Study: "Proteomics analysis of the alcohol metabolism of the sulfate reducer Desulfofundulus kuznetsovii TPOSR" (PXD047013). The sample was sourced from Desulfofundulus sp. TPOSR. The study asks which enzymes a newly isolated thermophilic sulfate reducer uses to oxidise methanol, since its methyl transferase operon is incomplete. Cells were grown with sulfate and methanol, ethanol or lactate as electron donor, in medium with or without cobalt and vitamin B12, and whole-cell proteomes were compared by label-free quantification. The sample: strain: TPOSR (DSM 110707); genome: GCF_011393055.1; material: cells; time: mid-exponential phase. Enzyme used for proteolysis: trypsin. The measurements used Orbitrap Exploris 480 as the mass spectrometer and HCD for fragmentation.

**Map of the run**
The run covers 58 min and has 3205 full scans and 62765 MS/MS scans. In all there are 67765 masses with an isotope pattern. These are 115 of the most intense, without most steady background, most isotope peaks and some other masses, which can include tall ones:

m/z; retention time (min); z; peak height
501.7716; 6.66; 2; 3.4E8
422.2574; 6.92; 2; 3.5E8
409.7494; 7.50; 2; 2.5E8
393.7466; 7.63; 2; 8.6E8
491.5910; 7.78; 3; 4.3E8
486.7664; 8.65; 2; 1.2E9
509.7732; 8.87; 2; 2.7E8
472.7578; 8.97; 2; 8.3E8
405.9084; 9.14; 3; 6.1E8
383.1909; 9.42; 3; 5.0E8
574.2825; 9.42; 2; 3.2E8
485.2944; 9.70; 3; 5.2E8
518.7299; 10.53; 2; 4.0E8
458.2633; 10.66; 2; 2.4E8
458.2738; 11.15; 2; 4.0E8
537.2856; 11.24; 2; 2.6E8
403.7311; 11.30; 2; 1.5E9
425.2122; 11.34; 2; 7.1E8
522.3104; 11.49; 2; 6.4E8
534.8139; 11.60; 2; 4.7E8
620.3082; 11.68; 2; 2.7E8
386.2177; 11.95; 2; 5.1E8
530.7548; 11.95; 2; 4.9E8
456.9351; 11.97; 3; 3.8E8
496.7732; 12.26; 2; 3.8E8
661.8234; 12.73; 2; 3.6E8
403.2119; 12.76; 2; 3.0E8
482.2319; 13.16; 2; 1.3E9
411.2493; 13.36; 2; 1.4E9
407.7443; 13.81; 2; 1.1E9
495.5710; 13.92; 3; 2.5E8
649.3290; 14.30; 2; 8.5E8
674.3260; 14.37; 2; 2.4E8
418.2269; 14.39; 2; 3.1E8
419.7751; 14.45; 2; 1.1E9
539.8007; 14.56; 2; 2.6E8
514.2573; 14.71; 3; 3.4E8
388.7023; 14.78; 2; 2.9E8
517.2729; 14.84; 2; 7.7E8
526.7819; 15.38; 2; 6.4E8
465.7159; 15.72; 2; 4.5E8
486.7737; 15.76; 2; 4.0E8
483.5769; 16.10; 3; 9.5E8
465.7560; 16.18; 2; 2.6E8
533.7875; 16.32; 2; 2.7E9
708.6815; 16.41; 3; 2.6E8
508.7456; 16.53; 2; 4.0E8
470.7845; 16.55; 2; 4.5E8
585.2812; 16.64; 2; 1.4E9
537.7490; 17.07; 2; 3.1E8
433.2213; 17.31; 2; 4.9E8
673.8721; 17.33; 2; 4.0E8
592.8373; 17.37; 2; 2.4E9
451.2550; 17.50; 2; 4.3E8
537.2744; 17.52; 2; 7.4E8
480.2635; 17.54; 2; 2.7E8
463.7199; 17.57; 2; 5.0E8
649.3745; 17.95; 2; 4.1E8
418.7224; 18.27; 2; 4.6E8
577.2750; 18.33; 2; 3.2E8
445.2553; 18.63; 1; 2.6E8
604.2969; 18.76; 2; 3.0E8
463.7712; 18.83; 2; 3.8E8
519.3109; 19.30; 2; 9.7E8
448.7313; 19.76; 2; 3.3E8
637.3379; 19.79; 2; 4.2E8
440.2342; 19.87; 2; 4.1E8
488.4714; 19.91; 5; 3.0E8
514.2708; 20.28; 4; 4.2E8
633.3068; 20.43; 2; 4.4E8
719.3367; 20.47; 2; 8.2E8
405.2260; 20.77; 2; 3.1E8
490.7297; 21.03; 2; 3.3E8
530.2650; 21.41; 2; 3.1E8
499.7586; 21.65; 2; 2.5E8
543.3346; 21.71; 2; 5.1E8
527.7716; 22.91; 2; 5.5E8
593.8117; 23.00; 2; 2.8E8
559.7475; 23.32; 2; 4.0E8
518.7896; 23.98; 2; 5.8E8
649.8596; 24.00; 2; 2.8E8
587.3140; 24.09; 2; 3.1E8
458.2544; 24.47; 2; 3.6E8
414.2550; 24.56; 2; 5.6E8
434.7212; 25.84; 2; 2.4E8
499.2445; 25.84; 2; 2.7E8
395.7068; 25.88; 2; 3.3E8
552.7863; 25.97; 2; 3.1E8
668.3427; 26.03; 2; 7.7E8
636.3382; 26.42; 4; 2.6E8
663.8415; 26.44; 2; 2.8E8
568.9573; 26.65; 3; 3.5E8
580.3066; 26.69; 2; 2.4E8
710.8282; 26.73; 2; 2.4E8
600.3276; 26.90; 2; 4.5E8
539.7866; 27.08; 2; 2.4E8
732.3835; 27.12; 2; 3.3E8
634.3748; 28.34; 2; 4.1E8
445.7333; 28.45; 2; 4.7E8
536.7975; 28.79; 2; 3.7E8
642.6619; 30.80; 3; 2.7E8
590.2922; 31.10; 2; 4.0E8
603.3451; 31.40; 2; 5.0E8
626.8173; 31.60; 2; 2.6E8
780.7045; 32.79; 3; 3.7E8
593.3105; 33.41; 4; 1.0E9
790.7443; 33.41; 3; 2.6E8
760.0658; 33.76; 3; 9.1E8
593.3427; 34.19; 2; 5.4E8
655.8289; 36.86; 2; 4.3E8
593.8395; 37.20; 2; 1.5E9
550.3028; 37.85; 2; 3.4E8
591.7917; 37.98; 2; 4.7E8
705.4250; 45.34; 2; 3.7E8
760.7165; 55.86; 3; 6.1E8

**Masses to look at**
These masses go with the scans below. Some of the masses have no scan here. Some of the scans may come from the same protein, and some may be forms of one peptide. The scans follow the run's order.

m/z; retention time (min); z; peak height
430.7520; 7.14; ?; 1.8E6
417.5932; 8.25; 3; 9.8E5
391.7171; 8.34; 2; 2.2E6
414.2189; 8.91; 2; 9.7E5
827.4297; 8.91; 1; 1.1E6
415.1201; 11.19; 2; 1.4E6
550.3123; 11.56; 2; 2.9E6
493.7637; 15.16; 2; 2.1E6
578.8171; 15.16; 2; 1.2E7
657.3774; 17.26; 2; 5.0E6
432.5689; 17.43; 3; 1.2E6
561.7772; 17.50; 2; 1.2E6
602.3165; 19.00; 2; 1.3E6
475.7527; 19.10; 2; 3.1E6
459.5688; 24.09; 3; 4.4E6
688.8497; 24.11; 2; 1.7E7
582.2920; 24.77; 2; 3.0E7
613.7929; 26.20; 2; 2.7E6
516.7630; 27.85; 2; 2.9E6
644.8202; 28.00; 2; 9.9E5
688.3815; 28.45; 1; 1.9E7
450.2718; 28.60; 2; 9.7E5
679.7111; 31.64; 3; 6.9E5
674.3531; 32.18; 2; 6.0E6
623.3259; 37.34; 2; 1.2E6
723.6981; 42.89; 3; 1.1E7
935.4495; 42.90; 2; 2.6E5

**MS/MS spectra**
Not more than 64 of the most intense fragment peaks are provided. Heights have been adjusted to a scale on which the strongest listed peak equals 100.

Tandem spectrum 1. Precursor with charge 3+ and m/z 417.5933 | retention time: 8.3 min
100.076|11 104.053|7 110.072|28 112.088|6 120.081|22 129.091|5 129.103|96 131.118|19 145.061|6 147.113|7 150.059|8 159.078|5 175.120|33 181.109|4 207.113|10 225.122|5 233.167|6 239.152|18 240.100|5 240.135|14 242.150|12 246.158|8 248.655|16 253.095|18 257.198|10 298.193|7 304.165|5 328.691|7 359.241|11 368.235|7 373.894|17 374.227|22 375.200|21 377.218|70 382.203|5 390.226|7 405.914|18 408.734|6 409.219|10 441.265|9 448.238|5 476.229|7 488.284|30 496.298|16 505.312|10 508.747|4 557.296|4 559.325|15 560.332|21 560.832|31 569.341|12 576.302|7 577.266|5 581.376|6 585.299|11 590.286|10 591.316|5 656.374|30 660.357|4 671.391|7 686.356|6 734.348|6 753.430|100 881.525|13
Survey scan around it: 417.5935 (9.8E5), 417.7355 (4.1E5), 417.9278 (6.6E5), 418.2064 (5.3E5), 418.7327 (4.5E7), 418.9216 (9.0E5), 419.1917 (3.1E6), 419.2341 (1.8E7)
Hits:
#1 IQKKPPALAER - 0.99
Fragment assignments: 112.088: imm(R-NH3); 175.120: y(1); 225.122: b(2)-NH3; 242.150: b(2); 257.198: int KK; 304.165: y(2); 328.691: y(6)^2; 375.200: y(3); 377.218: y(7)^2; 441.265: y(8)^2; 488.284: y(4); 505.312: y(9)^2; 559.325: y(5); 560.332: y(10)-H2O^2; 560.832: y(10)-NH3^2; 569.341: y(10)^2; 656.374: y(6); 753.430: y(7); 881.525: y(8)

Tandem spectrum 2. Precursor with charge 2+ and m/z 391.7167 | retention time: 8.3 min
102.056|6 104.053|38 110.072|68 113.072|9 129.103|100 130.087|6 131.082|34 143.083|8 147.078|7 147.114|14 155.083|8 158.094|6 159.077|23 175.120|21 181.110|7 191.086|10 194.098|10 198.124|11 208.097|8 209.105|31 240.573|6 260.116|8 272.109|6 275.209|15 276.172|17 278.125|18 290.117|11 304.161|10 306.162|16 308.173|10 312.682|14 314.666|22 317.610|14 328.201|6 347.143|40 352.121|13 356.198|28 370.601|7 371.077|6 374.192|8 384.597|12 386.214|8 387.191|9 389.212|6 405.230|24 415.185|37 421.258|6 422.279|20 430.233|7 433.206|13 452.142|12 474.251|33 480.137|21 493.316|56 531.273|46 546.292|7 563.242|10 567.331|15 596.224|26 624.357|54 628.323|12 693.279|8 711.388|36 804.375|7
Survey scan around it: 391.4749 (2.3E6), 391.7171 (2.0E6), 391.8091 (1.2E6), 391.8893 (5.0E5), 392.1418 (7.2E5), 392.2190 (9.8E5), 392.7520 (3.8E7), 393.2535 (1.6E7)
Hits:
#1 ASMAFKK - 0.99
Fragment assignments: 104.053: imm(M); 129.103: y(1)-H2O; 130.087: y(1)-NH3; 131.082: a(2); 147.114: y(1); 159.077: b(2); 272.109: b(3)-H2O; 275.209: y(2); 290.117: b(3); 312.682: y(5)^2; 356.198: y(6)^2; 422.279: y(3); 493.316: y(4); 624.357: y(5); 711.388: y(6)

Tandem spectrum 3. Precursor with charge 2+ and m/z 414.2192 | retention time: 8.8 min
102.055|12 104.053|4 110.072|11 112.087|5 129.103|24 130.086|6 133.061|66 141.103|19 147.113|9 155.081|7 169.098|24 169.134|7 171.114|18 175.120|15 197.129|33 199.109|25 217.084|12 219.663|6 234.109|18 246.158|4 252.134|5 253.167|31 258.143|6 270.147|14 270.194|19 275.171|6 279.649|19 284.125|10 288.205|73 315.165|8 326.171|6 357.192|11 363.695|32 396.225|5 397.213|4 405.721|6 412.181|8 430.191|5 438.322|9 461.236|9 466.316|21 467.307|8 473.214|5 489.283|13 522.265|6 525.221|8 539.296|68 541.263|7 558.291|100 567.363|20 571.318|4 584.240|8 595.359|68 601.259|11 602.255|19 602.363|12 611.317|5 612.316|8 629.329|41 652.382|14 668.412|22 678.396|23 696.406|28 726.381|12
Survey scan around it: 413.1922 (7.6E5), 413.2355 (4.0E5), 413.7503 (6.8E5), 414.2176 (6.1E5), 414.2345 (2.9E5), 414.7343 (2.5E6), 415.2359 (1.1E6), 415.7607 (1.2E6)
Hits:
#1 TPAPGEQK - 0.99
Fragment assignments: 102.055: imm(E); 129.103: y(1)-H2O; 130.086: y(1)-NH3; 147.113: y(1); 171.114: a(2); 199.109: b(2); 252.134: b(3)-H2O; 258.143: y(2)-NH3; 270.147: b(3); 275.171: y(2); 279.649: y(5)^2; 284.125: int PGE; 315.165: y(6)^2; 363.695: y(7)^2; 461.236: y(4); 541.263: y(5)-NH3; 558.291: y(5); 611.317: y(6)-H2O; 629.329: y(6); 726.381: y(7)

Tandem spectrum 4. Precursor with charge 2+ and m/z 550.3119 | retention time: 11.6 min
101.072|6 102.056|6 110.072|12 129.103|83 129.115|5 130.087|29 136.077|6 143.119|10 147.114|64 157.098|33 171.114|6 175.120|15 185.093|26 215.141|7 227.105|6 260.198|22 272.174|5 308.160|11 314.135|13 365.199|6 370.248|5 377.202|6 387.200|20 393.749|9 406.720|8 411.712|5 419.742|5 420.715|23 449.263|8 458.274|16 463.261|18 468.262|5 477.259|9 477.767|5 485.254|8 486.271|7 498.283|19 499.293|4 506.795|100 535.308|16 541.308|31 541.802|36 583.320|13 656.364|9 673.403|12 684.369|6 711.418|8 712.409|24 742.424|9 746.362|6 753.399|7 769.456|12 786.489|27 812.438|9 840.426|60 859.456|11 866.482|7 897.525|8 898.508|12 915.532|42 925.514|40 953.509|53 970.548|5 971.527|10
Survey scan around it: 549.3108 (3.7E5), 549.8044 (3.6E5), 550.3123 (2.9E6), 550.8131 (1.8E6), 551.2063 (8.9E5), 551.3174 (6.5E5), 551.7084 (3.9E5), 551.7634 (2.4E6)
Hits:
#1 SPELREQLK - 0.99
Fragment assignments: 101.072: imm(Q); 102.056: imm(E); 129.103: y(1)-H2O; 129.115: imm(R); 130.087: y(1)-NH3; 147.114: y(1); 157.098: a(2); 185.093: b(2); 227.105: int PE; 260.198: y(2); 314.135: b(3); 370.248: y(3)-H2O; 393.749: y(6)^2; 411.712: b(7)-H2O^2; 420.715: b(7)^2; 449.263: y(7)-H2O^2; 477.259: b(8)^2; 498.283: y(8)-NH3^2; 499.293: y(4)-H2O; 506.795: y(8)^2; 541.308: precursor-H2O^2; 541.802: precursor-NH3^2; 583.320: b(5); 673.403: y(5); 769.456: y(6)-NH3; 786.489: y(6); 840.426: b(7); 897.525: y(7)-H2O; 898.508: y(7)-NH3; 915.532: y(7); 925.514: a(8); 953.509: b(8)

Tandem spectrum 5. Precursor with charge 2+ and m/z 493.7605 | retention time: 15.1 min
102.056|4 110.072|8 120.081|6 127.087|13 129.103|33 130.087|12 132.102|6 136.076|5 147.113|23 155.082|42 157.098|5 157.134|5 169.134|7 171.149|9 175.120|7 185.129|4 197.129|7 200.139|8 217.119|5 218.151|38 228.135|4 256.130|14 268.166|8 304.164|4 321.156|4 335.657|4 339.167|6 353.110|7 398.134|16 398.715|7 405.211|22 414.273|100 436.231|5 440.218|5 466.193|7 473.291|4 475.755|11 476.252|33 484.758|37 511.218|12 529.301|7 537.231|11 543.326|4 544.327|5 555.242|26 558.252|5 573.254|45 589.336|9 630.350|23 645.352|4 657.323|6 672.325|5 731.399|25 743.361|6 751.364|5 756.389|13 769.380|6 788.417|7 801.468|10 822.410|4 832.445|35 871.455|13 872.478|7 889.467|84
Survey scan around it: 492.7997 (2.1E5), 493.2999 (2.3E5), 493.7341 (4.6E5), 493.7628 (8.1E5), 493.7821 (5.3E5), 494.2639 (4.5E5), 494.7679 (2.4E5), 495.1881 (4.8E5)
Hits:
#1 PGTTTDPVAK - 0.90
Fragment assignments: 127.087: a(2); 129.103: y(1)-H2O; 130.087: y(1)-NH3; 147.113: y(1); 155.082: b(2); 169.134: int PV-CO; 197.129: int PV; 200.139: y(2)-H2O; 218.151: y(2); 228.135: a(3); 256.130: b(3); 268.166: int PVA; 339.167: b(4)-H2O; 414.273: y(4); 436.231: y(9)-H2O^2; 440.218: b(5)-H2O; 484.758: precursor-H2O^2; 529.301: y(5); 555.242: b(6)-H2O; 573.254: b(6); 630.350: y(6); 731.399: y(7); 751.364: b(8)-H2O; 769.380: b(8); 822.410: b(9)-H2O; 832.445: y(8); 871.455: y(9)-H2O; 889.467: y(9)

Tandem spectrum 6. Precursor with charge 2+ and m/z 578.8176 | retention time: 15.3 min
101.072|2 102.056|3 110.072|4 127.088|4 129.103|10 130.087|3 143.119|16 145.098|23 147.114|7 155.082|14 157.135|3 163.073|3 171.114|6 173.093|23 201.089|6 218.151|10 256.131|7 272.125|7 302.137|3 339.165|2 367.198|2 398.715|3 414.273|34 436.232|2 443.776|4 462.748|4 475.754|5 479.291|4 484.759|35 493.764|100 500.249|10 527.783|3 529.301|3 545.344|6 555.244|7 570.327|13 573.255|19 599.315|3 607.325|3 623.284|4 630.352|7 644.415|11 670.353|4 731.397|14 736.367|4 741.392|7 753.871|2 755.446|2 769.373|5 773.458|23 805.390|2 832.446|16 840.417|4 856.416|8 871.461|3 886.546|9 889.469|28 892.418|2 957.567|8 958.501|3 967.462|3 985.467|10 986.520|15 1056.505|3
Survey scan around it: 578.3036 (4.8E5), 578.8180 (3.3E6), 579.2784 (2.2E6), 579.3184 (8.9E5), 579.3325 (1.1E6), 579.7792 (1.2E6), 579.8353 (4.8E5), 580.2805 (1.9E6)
Compared with scan 5, the neutral mass is about 170.11 Da heavier. The two peak together, so the shorter may have broken off the longer in the ion source. Shared peaks include that scan's y(1), y(2), y(4), y(5), y(6), y(7), y(8) and y(9).
Hits:
#1 GIPGTTTDPVAK - 0.99
Fragment assignments: 127.088: int PG-CO; 129.103: y(1)-H2O; 130.087: y(1)-NH3; 143.119: a(2); 147.114: y(1); 155.082: int PG; 171.114: b(2); 218.151: y(2); 256.131: int PGT; 414.273: y(4); 436.232: y(9)-H2O^2; 484.759: y(10)-H2O^2; 493.764: y(10)^2; 529.301: y(5); 573.255: int PGTTTD; 630.352: y(6); 731.397: y(7); 832.446: y(8); 840.417: b(9); 871.461: y(9)-H2O; 889.469: y(9); 986.520: y(10)

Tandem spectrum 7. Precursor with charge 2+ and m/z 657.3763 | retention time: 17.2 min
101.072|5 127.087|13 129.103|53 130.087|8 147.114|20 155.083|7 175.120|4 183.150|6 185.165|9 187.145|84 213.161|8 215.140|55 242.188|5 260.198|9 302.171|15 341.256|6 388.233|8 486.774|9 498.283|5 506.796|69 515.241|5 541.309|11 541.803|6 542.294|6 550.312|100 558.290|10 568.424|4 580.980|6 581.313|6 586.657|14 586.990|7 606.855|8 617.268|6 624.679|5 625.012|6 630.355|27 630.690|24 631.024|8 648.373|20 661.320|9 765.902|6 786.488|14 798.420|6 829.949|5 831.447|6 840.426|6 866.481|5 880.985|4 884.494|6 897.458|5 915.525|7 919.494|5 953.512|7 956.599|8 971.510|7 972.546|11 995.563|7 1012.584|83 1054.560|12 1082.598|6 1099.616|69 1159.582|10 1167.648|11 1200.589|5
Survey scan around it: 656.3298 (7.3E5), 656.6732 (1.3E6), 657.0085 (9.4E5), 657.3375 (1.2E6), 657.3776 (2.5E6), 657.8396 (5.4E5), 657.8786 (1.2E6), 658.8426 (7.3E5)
Relative to scan 4, this peptide measures about 214.13 Da heavier. Recurring here: scan 4's y(1), y(2), y(6), y(7) and y(8)^2. Shifted by that mass: scan 4's b(7) to 1054.560 (b(9) here), b(8) to 1167.648 (b(10) here).
Hits:
#1 TLSPELREQLK - 0.99
Fragment assignments: 101.072: imm(Q); 129.103: y(1)-H2O; 130.087: y(1)-NH3; 147.114: y(1); 187.145: a(2); 215.140: b(2); 242.188: y(2)-H2O; 260.198: y(2); 302.171: b(3); 498.283: y(8)-NH3^2; 506.796: y(8)^2; 541.309: y(9)-H2O^2; 541.803: y(9)-NH3^2; 550.312: y(9)^2; 606.855: y(10)^2; 648.373: precursor-H2O^2; 786.488: y(6); 915.525: y(7); 995.563: y(8)-NH3; 1012.584: y(8); 1054.560: b(9); 1082.598: y(9)-NH3; 1099.616: y(9); 1167.648: b(10)

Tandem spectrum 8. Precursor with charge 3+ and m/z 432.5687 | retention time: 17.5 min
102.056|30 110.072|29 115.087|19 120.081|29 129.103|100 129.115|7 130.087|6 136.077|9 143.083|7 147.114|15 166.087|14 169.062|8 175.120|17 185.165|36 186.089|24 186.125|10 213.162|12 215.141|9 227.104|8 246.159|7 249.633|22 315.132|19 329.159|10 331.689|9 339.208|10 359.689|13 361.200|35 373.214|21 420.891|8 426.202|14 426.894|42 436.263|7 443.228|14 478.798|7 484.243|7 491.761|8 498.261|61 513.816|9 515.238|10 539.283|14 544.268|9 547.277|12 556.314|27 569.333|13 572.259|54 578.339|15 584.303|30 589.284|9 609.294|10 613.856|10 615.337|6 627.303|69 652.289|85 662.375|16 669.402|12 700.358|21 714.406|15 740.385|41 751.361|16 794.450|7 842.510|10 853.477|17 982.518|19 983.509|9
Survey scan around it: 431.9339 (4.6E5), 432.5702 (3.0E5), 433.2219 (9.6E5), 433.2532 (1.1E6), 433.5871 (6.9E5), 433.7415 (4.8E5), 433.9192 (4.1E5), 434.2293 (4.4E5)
Hits:
#1 KGQELLEHWR - 0.99
Fragment assignments: 102.056: imm(E); 110.072: imm(H); 129.115: imm(R); 175.120: y(1); 186.125: b(2); 249.633: y(3)^2; 315.132: int GQE; 361.200: y(2); 426.202: b(4)-NH3; 426.894: precursor-NH3^3; 443.228: b(4); 491.761: y(7)^2; 498.261: y(3); 539.283: b(5)-NH3; 547.277: y(8)-NH3^2; 556.314: b(5); 584.303: y(9)^2; 609.294: y(4)-H2O; 627.303: y(4); 669.402: b(6); 740.385: y(5); 853.477: y(6); 982.518: y(7)

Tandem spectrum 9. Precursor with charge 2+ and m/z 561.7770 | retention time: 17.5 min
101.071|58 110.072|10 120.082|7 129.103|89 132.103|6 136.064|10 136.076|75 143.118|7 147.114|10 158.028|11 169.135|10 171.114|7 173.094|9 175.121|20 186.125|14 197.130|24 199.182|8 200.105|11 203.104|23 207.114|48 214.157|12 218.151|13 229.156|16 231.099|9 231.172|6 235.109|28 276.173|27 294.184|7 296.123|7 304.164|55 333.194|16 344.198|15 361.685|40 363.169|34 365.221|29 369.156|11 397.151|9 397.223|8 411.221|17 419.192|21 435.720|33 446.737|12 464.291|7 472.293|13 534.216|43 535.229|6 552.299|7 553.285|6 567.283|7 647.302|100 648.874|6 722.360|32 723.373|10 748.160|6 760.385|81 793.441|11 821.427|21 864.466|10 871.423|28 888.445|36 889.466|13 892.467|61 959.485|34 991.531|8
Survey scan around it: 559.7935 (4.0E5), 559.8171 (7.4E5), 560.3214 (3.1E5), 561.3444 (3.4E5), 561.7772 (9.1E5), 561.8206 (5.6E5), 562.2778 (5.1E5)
Hits:
#1 YAQIIDDER - 0.99
Fragment assignments: 101.071: imm(Q); 136.076: imm(Y); 175.121: y(1); 200.105: int AQ; 207.114: a(2); 235.109: b(2); 304.164: y(2); 363.169: b(3); 419.192: y(3); 435.720: y(7)-H2O^2; 534.216: y(4); 647.302: y(5); 760.385: y(6); 871.423: y(7)-NH3; 888.445: y(7); 959.485: y(8)

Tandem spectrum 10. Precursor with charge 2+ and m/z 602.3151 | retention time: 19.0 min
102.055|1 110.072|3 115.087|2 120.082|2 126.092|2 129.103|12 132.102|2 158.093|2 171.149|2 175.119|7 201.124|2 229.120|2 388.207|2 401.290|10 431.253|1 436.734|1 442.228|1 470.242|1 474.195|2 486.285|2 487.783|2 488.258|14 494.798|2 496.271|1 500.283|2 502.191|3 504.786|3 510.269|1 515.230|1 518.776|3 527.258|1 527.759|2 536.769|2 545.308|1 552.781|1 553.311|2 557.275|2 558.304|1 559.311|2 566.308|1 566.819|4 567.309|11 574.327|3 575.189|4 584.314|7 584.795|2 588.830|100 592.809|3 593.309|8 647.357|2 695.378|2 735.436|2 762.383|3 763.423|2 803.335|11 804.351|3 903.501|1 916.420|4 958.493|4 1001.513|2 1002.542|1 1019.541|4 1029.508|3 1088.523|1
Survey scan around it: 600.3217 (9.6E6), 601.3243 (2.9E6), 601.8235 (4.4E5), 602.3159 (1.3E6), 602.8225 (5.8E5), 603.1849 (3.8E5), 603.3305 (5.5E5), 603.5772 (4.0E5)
Hits:
#1 VEGRDMDLLR - 0.99
Fragment assignments: 102.055: imm(E); 158.093: y(1)-NH3; 175.119: y(1); 201.124: a(2); 229.120: b(2); 401.290: y(3); 488.258: y(8)^2; 552.781: y(9)^2; 557.275: b(5); 593.309: precursor-H2O^2; 647.357: y(5); 762.383: y(6); 803.335: b(7); 916.420: b(8); 958.493: y(8)-NH3; 1001.513: a(9); 1029.508: b(9)

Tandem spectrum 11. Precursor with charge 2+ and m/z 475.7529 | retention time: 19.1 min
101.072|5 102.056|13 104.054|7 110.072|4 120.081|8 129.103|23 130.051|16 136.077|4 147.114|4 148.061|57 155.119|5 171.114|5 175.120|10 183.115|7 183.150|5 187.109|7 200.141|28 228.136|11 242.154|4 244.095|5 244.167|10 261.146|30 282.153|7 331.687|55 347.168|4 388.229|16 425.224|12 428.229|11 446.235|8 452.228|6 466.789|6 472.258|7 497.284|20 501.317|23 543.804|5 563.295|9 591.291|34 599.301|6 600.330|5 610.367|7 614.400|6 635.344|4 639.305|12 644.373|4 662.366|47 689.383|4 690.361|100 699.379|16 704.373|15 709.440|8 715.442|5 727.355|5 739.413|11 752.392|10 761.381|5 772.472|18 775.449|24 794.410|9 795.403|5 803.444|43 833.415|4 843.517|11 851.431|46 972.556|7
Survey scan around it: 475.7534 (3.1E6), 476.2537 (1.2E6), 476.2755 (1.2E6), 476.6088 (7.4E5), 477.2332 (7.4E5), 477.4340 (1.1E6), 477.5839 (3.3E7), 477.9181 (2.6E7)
Hits:
#1 VGDRYVLE - 0.99
Fragment assignments: 102.056: imm(E); 129.103: a(2); 130.051: y(1)-H2O; 136.077: imm(Y); 148.061: y(1); 261.146: y(2); 428.229: b(4); 563.295: a(5); 591.291: b(5); 662.366: a(6); 690.361: b(6); 775.449: a(7); 794.410: y(6); 803.444: b(7); 833.415: y(7)-H2O; 851.431: y(7)

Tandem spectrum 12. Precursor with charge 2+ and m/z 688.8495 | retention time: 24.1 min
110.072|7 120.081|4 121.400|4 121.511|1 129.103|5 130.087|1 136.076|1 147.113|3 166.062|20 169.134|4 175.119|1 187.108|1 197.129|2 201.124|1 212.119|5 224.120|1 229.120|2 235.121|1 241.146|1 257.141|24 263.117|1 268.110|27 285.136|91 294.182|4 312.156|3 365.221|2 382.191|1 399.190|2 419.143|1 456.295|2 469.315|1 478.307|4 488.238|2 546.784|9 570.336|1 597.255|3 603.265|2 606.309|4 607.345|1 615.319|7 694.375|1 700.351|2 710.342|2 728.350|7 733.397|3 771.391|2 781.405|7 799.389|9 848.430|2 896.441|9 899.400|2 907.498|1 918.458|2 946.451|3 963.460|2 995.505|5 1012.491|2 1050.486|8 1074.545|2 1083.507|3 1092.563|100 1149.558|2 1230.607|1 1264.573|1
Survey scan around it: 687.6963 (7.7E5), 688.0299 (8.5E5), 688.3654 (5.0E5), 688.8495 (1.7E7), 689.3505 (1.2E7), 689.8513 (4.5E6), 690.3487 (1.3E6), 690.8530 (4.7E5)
Hits:
#1 FHPVDSSELAFK - 0.99
Fragment assignments: 110.072: imm(H); 120.081: imm(F); 129.103: y(1)-H2O; 130.087: y(1)-NH3; 147.113: y(1); 169.134: int PV-CO; 197.129: int PV; 235.121: int HP; 257.141: a(2); 285.136: b(2); 294.182: y(2); 312.156: int PVD; 365.221: y(3); 382.191: b(3); 399.190: int PVDS; 419.143: int DSSE; 478.307: y(4); 546.784: y(10)^2; 606.309: y(11)-H2O^2; 607.345: y(5); 615.319: y(11)^2; 694.375: y(6); 781.405: y(7); 896.441: y(8); 899.400: b(8); 995.505: y(9); 1012.491: b(9); 1074.545: y(10)-H2O; 1083.507: b(10); 1092.563: y(10)

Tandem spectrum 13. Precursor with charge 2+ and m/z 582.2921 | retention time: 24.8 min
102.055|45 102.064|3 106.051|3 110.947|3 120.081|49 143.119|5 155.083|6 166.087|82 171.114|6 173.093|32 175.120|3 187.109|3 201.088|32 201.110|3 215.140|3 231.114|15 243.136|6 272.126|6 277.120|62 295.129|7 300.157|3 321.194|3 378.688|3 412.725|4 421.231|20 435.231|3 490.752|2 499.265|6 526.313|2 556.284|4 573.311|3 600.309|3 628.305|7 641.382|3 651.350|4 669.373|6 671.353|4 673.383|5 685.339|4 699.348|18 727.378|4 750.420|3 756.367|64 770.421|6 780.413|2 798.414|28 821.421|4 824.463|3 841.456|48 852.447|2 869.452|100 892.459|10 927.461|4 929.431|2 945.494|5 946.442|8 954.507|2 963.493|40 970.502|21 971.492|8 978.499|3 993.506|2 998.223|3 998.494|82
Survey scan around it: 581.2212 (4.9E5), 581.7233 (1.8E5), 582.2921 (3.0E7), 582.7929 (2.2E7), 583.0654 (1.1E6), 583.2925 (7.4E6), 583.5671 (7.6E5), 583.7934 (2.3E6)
Hits:
#1 AEAAREAGLEF - 0.99
Fragment assignments: 102.055: imm(E); 120.081: imm(F); 143.119: int GL-CO; 166.087: y(1); 171.114: int GL; 173.093: a(2); 201.088: b(2); 215.140: int LE-CO; 243.136: int LE; 272.126: b(3); 277.120: y(2)-H2O; 295.129: y(2); 300.157: int GLE; 378.688: b(8)^2; 435.231: b(9)^2; 490.752: b(10)-H2O^2; 499.265: b(5); 600.309: a(6); 628.305: b(6); 671.353: a(7); 699.348: b(7); 756.367: b(8); 821.421: y(7); 841.456: a(9); 869.452: b(9); 892.459: y(8); 945.494: y(9)-H2O; 963.493: y(9); 970.502: a(10); 998.494: b(10)

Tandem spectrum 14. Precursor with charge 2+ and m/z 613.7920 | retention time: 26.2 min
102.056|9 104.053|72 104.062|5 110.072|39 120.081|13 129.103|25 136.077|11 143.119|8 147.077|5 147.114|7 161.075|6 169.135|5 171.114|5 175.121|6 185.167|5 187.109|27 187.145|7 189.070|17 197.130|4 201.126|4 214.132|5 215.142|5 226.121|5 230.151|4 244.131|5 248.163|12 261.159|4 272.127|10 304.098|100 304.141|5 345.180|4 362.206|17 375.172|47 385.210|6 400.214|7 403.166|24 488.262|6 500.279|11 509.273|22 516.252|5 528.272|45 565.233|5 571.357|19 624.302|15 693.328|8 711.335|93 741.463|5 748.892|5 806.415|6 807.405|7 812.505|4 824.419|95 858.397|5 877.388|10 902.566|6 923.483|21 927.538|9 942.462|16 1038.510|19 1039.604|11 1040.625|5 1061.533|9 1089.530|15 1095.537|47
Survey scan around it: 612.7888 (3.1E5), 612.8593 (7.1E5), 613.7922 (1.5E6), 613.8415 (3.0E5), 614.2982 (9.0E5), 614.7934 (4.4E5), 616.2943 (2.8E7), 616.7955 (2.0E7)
Hits:
#1 MGDVISDFNTK - 0.99
Fragment assignments: 104.053: imm(M); 120.081: imm(F); 129.103: y(1)-H2O; 147.114: y(1); 161.075: a(2); 189.070: b(2); 201.126: int IS; 230.151: y(2)-H2O; 248.163: y(2); 272.127: int GDV; 304.098: b(3); 304.141: y(5)-NH3^2; 345.180: y(3)-NH3; 362.206: y(3); 375.172: a(4); 385.210: int GDVI; 403.166: b(4); 509.273: y(4); 516.252: b(5); 624.302: y(5); 693.328: y(6)-H2O; 711.335: y(6); 806.415: y(7)-H2O; 824.419: y(7); 923.483: y(8); 1038.510: y(9); 1095.537: y(10)

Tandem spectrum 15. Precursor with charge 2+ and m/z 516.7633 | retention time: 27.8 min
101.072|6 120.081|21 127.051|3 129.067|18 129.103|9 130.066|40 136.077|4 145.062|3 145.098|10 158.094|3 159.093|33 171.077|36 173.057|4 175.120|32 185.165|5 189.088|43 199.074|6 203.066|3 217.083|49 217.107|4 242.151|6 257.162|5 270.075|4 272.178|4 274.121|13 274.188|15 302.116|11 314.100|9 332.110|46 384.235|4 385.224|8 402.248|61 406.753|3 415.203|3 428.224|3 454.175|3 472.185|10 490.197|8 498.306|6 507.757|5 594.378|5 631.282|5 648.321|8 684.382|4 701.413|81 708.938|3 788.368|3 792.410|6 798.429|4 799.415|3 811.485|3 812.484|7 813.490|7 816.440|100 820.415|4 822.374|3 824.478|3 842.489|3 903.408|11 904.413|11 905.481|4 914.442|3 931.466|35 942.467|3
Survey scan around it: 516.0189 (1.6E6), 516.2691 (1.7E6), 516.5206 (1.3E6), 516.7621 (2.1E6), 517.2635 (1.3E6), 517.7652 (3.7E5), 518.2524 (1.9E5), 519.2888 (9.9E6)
Hits:
#1 TDDWLQVR - 0.99
Fragment assignments: 101.072: imm(Q); 158.094: y(1)-NH3; 159.093: imm(W); 175.120: y(1); 189.088: a(2); 199.074: b(2)-H2O; 217.083: b(2); 242.151: int LQ; 257.162: y(2)-NH3; 274.121: int DW-CO; 274.188: y(2); 302.116: int DW; 314.100: b(3)-H2O; 332.110: b(3); 384.235: y(3)-H2O; 385.224: y(3)-NH3; 402.248: y(3); 415.203: int DWL; 498.306: y(4)-NH3; 507.757: precursor-H2O^2; 684.382: y(5)-NH3; 701.413: y(5); 798.429: y(6)-H2O; 799.415: y(6)-NH3; 816.440: y(6); 914.442: y(7)-NH3; 931.466: y(7)

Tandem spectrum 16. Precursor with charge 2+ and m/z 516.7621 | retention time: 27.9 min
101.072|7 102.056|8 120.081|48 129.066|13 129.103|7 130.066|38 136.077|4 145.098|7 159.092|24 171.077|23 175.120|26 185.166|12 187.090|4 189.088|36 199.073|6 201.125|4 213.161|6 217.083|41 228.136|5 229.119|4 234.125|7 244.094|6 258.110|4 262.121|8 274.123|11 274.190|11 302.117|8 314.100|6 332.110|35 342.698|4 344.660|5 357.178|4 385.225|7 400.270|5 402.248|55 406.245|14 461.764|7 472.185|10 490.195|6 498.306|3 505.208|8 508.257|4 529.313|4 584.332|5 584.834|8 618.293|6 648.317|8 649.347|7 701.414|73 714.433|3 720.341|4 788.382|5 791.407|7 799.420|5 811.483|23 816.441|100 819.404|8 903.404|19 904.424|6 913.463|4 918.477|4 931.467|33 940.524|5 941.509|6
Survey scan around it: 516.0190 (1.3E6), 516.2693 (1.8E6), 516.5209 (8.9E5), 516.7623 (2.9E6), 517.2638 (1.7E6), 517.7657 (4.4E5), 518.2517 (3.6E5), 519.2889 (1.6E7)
The same precursor as scan 15 and at about the same time. Shared peaks include that scan's b(2), b(3), y(1), y(2), y(3), y(5), y(6) and y(7).
Hits:
#1 TDDWLQVR - 0.99
Fragment assignments: 101.072: imm(Q); 159.092: imm(W); 175.120: y(1); 189.088: a(2); 199.073: b(2)-H2O; 217.083: b(2); 228.136: int QV; 274.190: y(2); 302.117: int DW; 314.100: b(3)-H2O; 332.110: b(3); 342.698: y(5)-NH3^2; 385.225: y(3)-NH3; 402.248: y(3); 498.306: y(4)-NH3; 701.414: y(5); 799.420: y(6)-NH3; 816.441: y(6); 913.463: y(7)-H2O; 931.467: y(7)

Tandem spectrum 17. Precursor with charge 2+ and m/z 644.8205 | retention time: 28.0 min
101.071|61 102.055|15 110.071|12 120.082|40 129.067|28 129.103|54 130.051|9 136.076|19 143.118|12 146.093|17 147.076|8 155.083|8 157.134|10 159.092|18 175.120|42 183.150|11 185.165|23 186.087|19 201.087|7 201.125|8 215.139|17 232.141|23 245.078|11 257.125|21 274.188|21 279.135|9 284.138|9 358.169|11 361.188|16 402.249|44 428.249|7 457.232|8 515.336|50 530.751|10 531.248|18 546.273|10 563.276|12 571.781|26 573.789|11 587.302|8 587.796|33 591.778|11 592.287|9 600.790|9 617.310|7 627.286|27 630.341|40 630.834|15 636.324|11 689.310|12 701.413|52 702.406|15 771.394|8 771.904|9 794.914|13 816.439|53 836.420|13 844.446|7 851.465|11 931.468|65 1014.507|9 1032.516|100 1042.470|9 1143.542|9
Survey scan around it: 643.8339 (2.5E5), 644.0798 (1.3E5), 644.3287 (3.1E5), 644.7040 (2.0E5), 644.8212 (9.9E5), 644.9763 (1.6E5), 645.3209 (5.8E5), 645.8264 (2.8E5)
Compared with scan 15, this peptide measures about 256.11 Da heavier. Shared peaks include scan 15's y(1), y(2), y(3), y(5), y(6) and y(7).
Hits:
#1 AGQTDDWLQVR - 0.99
Fragment assignments: 101.071: a(2); 129.067: b(2); 159.092: imm(W); 175.120: y(1); 186.087: int GQ; 257.125: b(3); 274.188: y(2); 358.169: b(4); 402.249: y(3); 457.232: y(7)-H2O^2; 515.336: y(4); 571.781: y(9)-H2O^2; 600.790: y(10)-NH3^2; 701.413: y(5); 816.439: y(6); 931.468: y(7); 1014.507: y(8)-H2O; 1032.516: y(8); 1143.542: y(9)-NH3

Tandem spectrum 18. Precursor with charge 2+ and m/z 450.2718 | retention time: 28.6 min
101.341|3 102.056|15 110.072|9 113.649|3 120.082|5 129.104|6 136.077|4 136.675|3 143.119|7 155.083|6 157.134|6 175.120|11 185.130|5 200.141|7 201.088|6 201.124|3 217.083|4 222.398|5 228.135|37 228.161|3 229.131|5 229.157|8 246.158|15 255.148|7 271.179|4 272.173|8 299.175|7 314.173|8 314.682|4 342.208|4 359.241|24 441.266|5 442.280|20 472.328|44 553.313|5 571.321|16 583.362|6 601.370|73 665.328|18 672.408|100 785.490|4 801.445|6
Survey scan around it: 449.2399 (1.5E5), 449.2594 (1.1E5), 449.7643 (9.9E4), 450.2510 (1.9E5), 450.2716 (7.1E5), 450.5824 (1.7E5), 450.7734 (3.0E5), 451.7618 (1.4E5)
Hits:
#1 GGLAELIAR - 0.99
Fragment assignments: 102.056: imm(E); 157.134: int LA-CO; 175.120: y(1); 185.130: int LA; 200.141: a(3); 201.088: int AE; 228.135: b(3); 229.131: y(2)-NH3; 246.158: y(2); 271.179: a(4); 299.175: b(4); 314.173: int LAE; 359.241: y(3); 441.266: precursor-H2O^2; 472.328: y(4); 583.362: y(5)-H2O; 601.370: y(5); 672.408: y(6); 785.490: y(7)

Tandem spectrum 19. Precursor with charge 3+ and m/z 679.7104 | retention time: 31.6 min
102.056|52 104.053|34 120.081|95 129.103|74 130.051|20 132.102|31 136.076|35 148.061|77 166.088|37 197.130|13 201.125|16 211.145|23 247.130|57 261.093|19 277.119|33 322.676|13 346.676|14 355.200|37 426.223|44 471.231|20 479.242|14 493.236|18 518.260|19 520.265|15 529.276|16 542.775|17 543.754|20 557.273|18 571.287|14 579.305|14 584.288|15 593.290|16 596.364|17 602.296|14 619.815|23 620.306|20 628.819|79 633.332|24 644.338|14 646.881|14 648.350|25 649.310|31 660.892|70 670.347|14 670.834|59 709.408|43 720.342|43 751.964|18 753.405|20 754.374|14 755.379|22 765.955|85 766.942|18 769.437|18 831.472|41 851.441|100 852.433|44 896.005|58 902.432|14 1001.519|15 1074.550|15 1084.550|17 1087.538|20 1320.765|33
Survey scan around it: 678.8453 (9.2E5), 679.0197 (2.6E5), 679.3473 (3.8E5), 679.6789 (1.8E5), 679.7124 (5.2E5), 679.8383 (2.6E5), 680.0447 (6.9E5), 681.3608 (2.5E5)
Hits:
#1 KGQQQAKPVLLEPIMEVE - 0.90
Fragment assignments: 102.056: imm(E); 104.053: imm(M); 130.051: y(1)-H2O; 148.061: y(1); 247.130: y(2); 471.231: int EPIM; 596.364: b(11)^2; 602.296: y(5)-H2O; 620.306: y(5); 660.892: b(12)^2; 709.408: b(13)^2; 765.955: b(14)^2; 769.437: b(7); 831.472: b(15)^2; 896.005: b(16)^2; 1320.765: b(12)

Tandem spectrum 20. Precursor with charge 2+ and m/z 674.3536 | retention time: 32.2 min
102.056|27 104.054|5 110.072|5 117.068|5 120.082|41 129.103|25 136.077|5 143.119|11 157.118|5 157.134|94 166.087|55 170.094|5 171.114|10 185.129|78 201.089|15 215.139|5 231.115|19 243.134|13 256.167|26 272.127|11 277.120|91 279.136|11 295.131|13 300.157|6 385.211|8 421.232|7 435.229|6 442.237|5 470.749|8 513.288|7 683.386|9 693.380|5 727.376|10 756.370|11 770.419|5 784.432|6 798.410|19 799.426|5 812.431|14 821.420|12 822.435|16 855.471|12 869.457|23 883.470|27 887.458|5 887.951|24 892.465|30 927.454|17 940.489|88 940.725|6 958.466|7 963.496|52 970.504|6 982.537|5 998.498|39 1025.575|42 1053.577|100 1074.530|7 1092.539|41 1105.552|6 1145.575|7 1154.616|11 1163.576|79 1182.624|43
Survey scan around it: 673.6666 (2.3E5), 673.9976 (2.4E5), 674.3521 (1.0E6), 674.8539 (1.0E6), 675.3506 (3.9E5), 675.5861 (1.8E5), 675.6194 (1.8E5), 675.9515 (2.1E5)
Against scan 13, this peptide measures about 184.12 Da heavier. Shared peaks include scan 13's y(1), y(2), y(7), y(8) and y(9). Moved by the same mass: scan 13's b(2) to 385.211 (b(4) here), b(5) to 683.386 (b(7) here), b(6) to 812.431 (b(8) here), b(7) to 883.470 (b(9) here), b(8) to 940.489 (b(10) here).
Hits:
#1 ALAEAAREAGLEF - 0.99
Fragment assignments: 102.056: imm(E); 120.082: imm(F); 143.119: int GL-CO; 157.134: a(2); 166.087: y(1); 171.114: int GL; 185.129: b(2); 201.089: int AE; 215.139: int LE-CO; 243.134: int LE; 256.167: b(3); 272.127: int AEA; 277.120: y(2)-H2O; 295.131: y(2); 300.157: int GLE; 385.211: b(4); 442.237: b(9)^2; 470.749: b(10)^2; 683.386: b(7); 784.432: a(8); 812.431: b(8); 821.420: y(7); 855.471: a(9); 883.470: b(9); 892.465: y(8); 940.489: b(10); 963.496: y(9); 1025.575: a(11); 1053.577: b(11); 1074.530: y(10)-H2O; 1092.539: y(10); 1145.575: y(11)-H2O; 1154.616: a(12); 1163.576: y(11); 1182.624: b(12)

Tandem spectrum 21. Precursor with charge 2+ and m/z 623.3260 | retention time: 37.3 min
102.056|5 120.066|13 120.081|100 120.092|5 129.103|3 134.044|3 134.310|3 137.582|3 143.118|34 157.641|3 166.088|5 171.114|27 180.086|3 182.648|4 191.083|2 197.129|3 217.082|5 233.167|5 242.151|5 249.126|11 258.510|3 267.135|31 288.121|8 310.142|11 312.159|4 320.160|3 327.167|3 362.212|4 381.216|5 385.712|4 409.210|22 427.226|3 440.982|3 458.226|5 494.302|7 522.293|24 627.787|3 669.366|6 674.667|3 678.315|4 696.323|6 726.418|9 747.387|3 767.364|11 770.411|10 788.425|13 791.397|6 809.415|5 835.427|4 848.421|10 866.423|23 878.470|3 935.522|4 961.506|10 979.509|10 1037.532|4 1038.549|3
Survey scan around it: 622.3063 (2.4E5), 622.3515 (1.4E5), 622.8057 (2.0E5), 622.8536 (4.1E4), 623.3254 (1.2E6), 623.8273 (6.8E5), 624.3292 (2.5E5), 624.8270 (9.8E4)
Hits:
#1 AVADTPPDVLFT - 0.99
Fragment assignments: 102.056: y(1)-H2O; 120.066: y(1); 120.081: imm(F); 143.118: a(2); 171.114: b(2); 217.082: int DT; 242.151: b(3); 249.126: y(2)-H2O; 267.135: y(2); 288.121: int ADT; 310.142: int PPD; 312.159: int PDV; 362.212: y(3)-H2O; 409.210: int PPDV; 458.226: b(5); 522.293: int PPDVL; 669.366: int PPDVLF; 767.364: b(8); 770.411: y(7)-H2O; 788.425: y(7); 848.421: b(9)-H2O; 866.423: b(9); 961.506: b(10)-H2O; 979.509: b(10)

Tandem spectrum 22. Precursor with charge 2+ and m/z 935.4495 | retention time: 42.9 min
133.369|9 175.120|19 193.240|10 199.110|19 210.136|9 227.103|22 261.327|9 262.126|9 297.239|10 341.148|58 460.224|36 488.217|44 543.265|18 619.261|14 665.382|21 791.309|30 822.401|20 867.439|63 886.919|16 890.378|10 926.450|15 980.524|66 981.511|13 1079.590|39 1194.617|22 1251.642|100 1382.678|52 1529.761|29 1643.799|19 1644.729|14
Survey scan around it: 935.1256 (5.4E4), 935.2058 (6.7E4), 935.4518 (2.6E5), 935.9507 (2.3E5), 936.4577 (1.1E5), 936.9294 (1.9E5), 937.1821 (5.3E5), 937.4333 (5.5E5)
Hits:
#1 PENFMGDVISDFNTKR - 0.99
Fragment assignments: 175.120: y(1); 199.110: a(2); 227.103: b(2); 341.148: b(3); 460.224: a(4); 488.217: b(4); 619.261: b(5); 665.382: y(5); 791.309: b(7); 822.401: y(14)^2; 867.439: y(7); 886.919: y(15)^2; 890.378: b(8); 926.450: precursor-H2O^2; 980.524: y(8); 1079.590: y(9); 1194.617: y(10); 1251.642: y(11); 1382.678: y(12); 1529.761: y(13); 1643.799: y(14)

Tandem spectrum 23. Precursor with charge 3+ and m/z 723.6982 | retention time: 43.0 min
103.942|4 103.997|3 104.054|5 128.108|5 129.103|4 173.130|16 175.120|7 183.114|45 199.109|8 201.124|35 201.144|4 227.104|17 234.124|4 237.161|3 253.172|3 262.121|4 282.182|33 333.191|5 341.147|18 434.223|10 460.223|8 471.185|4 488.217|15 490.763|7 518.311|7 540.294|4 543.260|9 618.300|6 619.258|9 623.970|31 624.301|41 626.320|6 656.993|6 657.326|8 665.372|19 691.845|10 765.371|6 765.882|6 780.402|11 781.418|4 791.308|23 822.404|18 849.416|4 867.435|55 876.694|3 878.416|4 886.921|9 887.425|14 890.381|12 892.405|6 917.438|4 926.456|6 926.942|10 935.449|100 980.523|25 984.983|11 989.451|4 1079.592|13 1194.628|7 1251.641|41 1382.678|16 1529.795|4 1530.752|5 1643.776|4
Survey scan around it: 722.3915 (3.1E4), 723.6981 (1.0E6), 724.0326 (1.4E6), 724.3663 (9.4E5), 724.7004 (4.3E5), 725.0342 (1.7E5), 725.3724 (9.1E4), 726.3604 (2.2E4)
Relative to scan 22, the neutral mass is about 299.19 Da heavier. Recurring here: scan 22's y(8), y(9), y(10), y(11), y(12), y(14), y(14)^2 and y(15)^2.
Hits:
#1 VTVPENFMGDVISDFNTKR - 0.99
Fragment assignments: 104.054: imm(M); 173.130: a(2); 175.120: y(1); 183.114: b(2)-H2O; 199.109: int PE-CO; 201.124: b(2); 227.104: int PE; 234.124: int NF-CO; 262.121: int NF; 282.182: b(3)-H2O; 333.191: y(5)^2; 341.147: int PEN; 434.223: y(7)^2; 488.217: int PENF; 490.763: y(8)^2; 518.311: y(4); 540.294: y(9)^2; 619.258: int PENFM; 623.970: y(16)^3; 624.301: y(16)^3+i; 626.320: y(11)^2; 656.993: y(17)^3; 657.326: y(17)^3+i; 665.372: y(5); 691.845: y(12)^2; 765.371: y(13)^2; 780.402: y(6); 822.404: y(14)^2; 849.416: y(7)-H2O; 867.435: y(7); 878.416: y(15)-NH3^2; 886.921: y(15)^2; 887.425: y(15)^2+i; 926.456: y(16)-H2O^2; 926.942: y(16)-NH3^2; 935.449: y(16)^2; 980.523: y(8); 984.983: y(17)^2; 1079.592: y(9); 1194.628: y(10); 1251.641: y(11); 1382.678: y(12); 1643.776: y(14)

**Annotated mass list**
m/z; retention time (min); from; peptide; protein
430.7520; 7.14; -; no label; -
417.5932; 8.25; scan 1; IQKKPPALAER; Repressor LexA (A0A1M6KEX5)
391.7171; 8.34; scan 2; ASMAFKK; Elongation factor G (A0A1M6DGA6)
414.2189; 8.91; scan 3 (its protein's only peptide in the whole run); TPAPGEQK; a variant or close relative of Copper amine oxidase N-terminal domain-containing protein (A0A1M6HRF6) (rests on one peptide)
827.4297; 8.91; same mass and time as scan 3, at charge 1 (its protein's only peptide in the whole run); TPAPGEQK; a variant or close relative of Copper amine oxidase N-terminal domain-containing protein (A0A1M6HRF6) (rests on one peptide)
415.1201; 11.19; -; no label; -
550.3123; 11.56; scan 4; SPELREQLK; rplR
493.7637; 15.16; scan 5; PGTTTDPVAK; Iron-only hydrogenase maturation protein HydF (A0A1M6ENH9)
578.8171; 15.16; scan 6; GIPGTTTDPVAK; Iron-only hydrogenase maturation protein HydF (A0A1M6ENH9)
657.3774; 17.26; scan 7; TLSPELREQLK; rplR
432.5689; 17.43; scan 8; KGQELLEHWR; coaX
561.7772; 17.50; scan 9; YAQIIDDER; rplR
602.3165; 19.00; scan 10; VEGRDMDLLR; glmM
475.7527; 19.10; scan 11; VGDRYVLE; glmM
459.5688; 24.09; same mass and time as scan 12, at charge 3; FHPVDSSELAFK; Elongation factor G (A0A1M6DGA6)
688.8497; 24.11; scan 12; FHPVDSSELAFK; Elongation factor G (A0A1M6DGA6)
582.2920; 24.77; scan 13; AEAAREAGLEF; rplR
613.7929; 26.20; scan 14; MGDVISDFNTK; Elongation factor G (A0A1M6DGA6)
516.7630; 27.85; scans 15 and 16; TDDWLQVR; Repressor LexA (A0A1M6KEX5)
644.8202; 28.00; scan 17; AGQTDDWLQVR; Repressor LexA (A0A1M6KEX5)
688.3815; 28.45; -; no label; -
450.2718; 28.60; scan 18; GGLAELIAR; coaX
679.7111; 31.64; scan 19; KGQQQAKPVLLEPIMEVE; Elongation factor G (A0A1M6DGA6)
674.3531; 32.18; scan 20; ALAEAAREAGLEF; rplR
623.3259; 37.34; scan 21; AVADTPPDVLFT; Iron-only hydrogenase maturation protein HydF (A0A1M6ENH9)
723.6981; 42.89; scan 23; VTVPENFMGDVISDFNTKR; Elongation factor G (A0A1M6DGA6)
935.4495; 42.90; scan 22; PENFMGDVISDFNTKR; Elongation factor G (A0A1M6DGA6)

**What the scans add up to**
- Scans 1, 15, 16 and 17: 3 peptides of Repressor LexA (SAMN02745219_02861, A0A1M6KEX5, Desulfofundulus thermosubterraneus). These scans cover residues 209-219 and 222-232 of its 270 residues.
- Scans 2, 12, 14, 19, 22 and 23: 6 peptides of Elongation factor G (SAMN02745219_00901, A0A1M6DGA6, Desulfofundulus thermosubterraneus). These scans cover residues 546-557 and 560-602 of its 673 residues.
- Scans 4, 7, 9, 13 and 20: 5 peptides of Large ribosomal subunit protein uL18 (rplR, A0A1M6G9C2, Desulfofundulus thermosubterraneus). These scans cover residues 41-49, 58-68 and 110-122 of its 122 residues.
- Scans 5, 6 and 21: 3 peptides of Iron-only hydrogenase maturation protein HydF (SAMN02745219_01261, A0A1M6ENH9, Desulfofundulus thermosubterraneus). These scans cover residues 41-52 and 255-266 of its 426 residues.
- Scans 8 and 18: 2 peptides of Type III pantothenate kinase (coaX, A0A1M6JX74, Desulfofundulus thermosubterraneus). These scans cover residues 18-27 and 221-229 of its 258 residues.
- Scans 10 and 11: 2 peptides of Phosphoglucosamine mutase (glmM, A0A1M6E4G1, Desulfofundulus thermosubterraneus). These scans cover residues 313-320 and 429-438 of its 453 residues.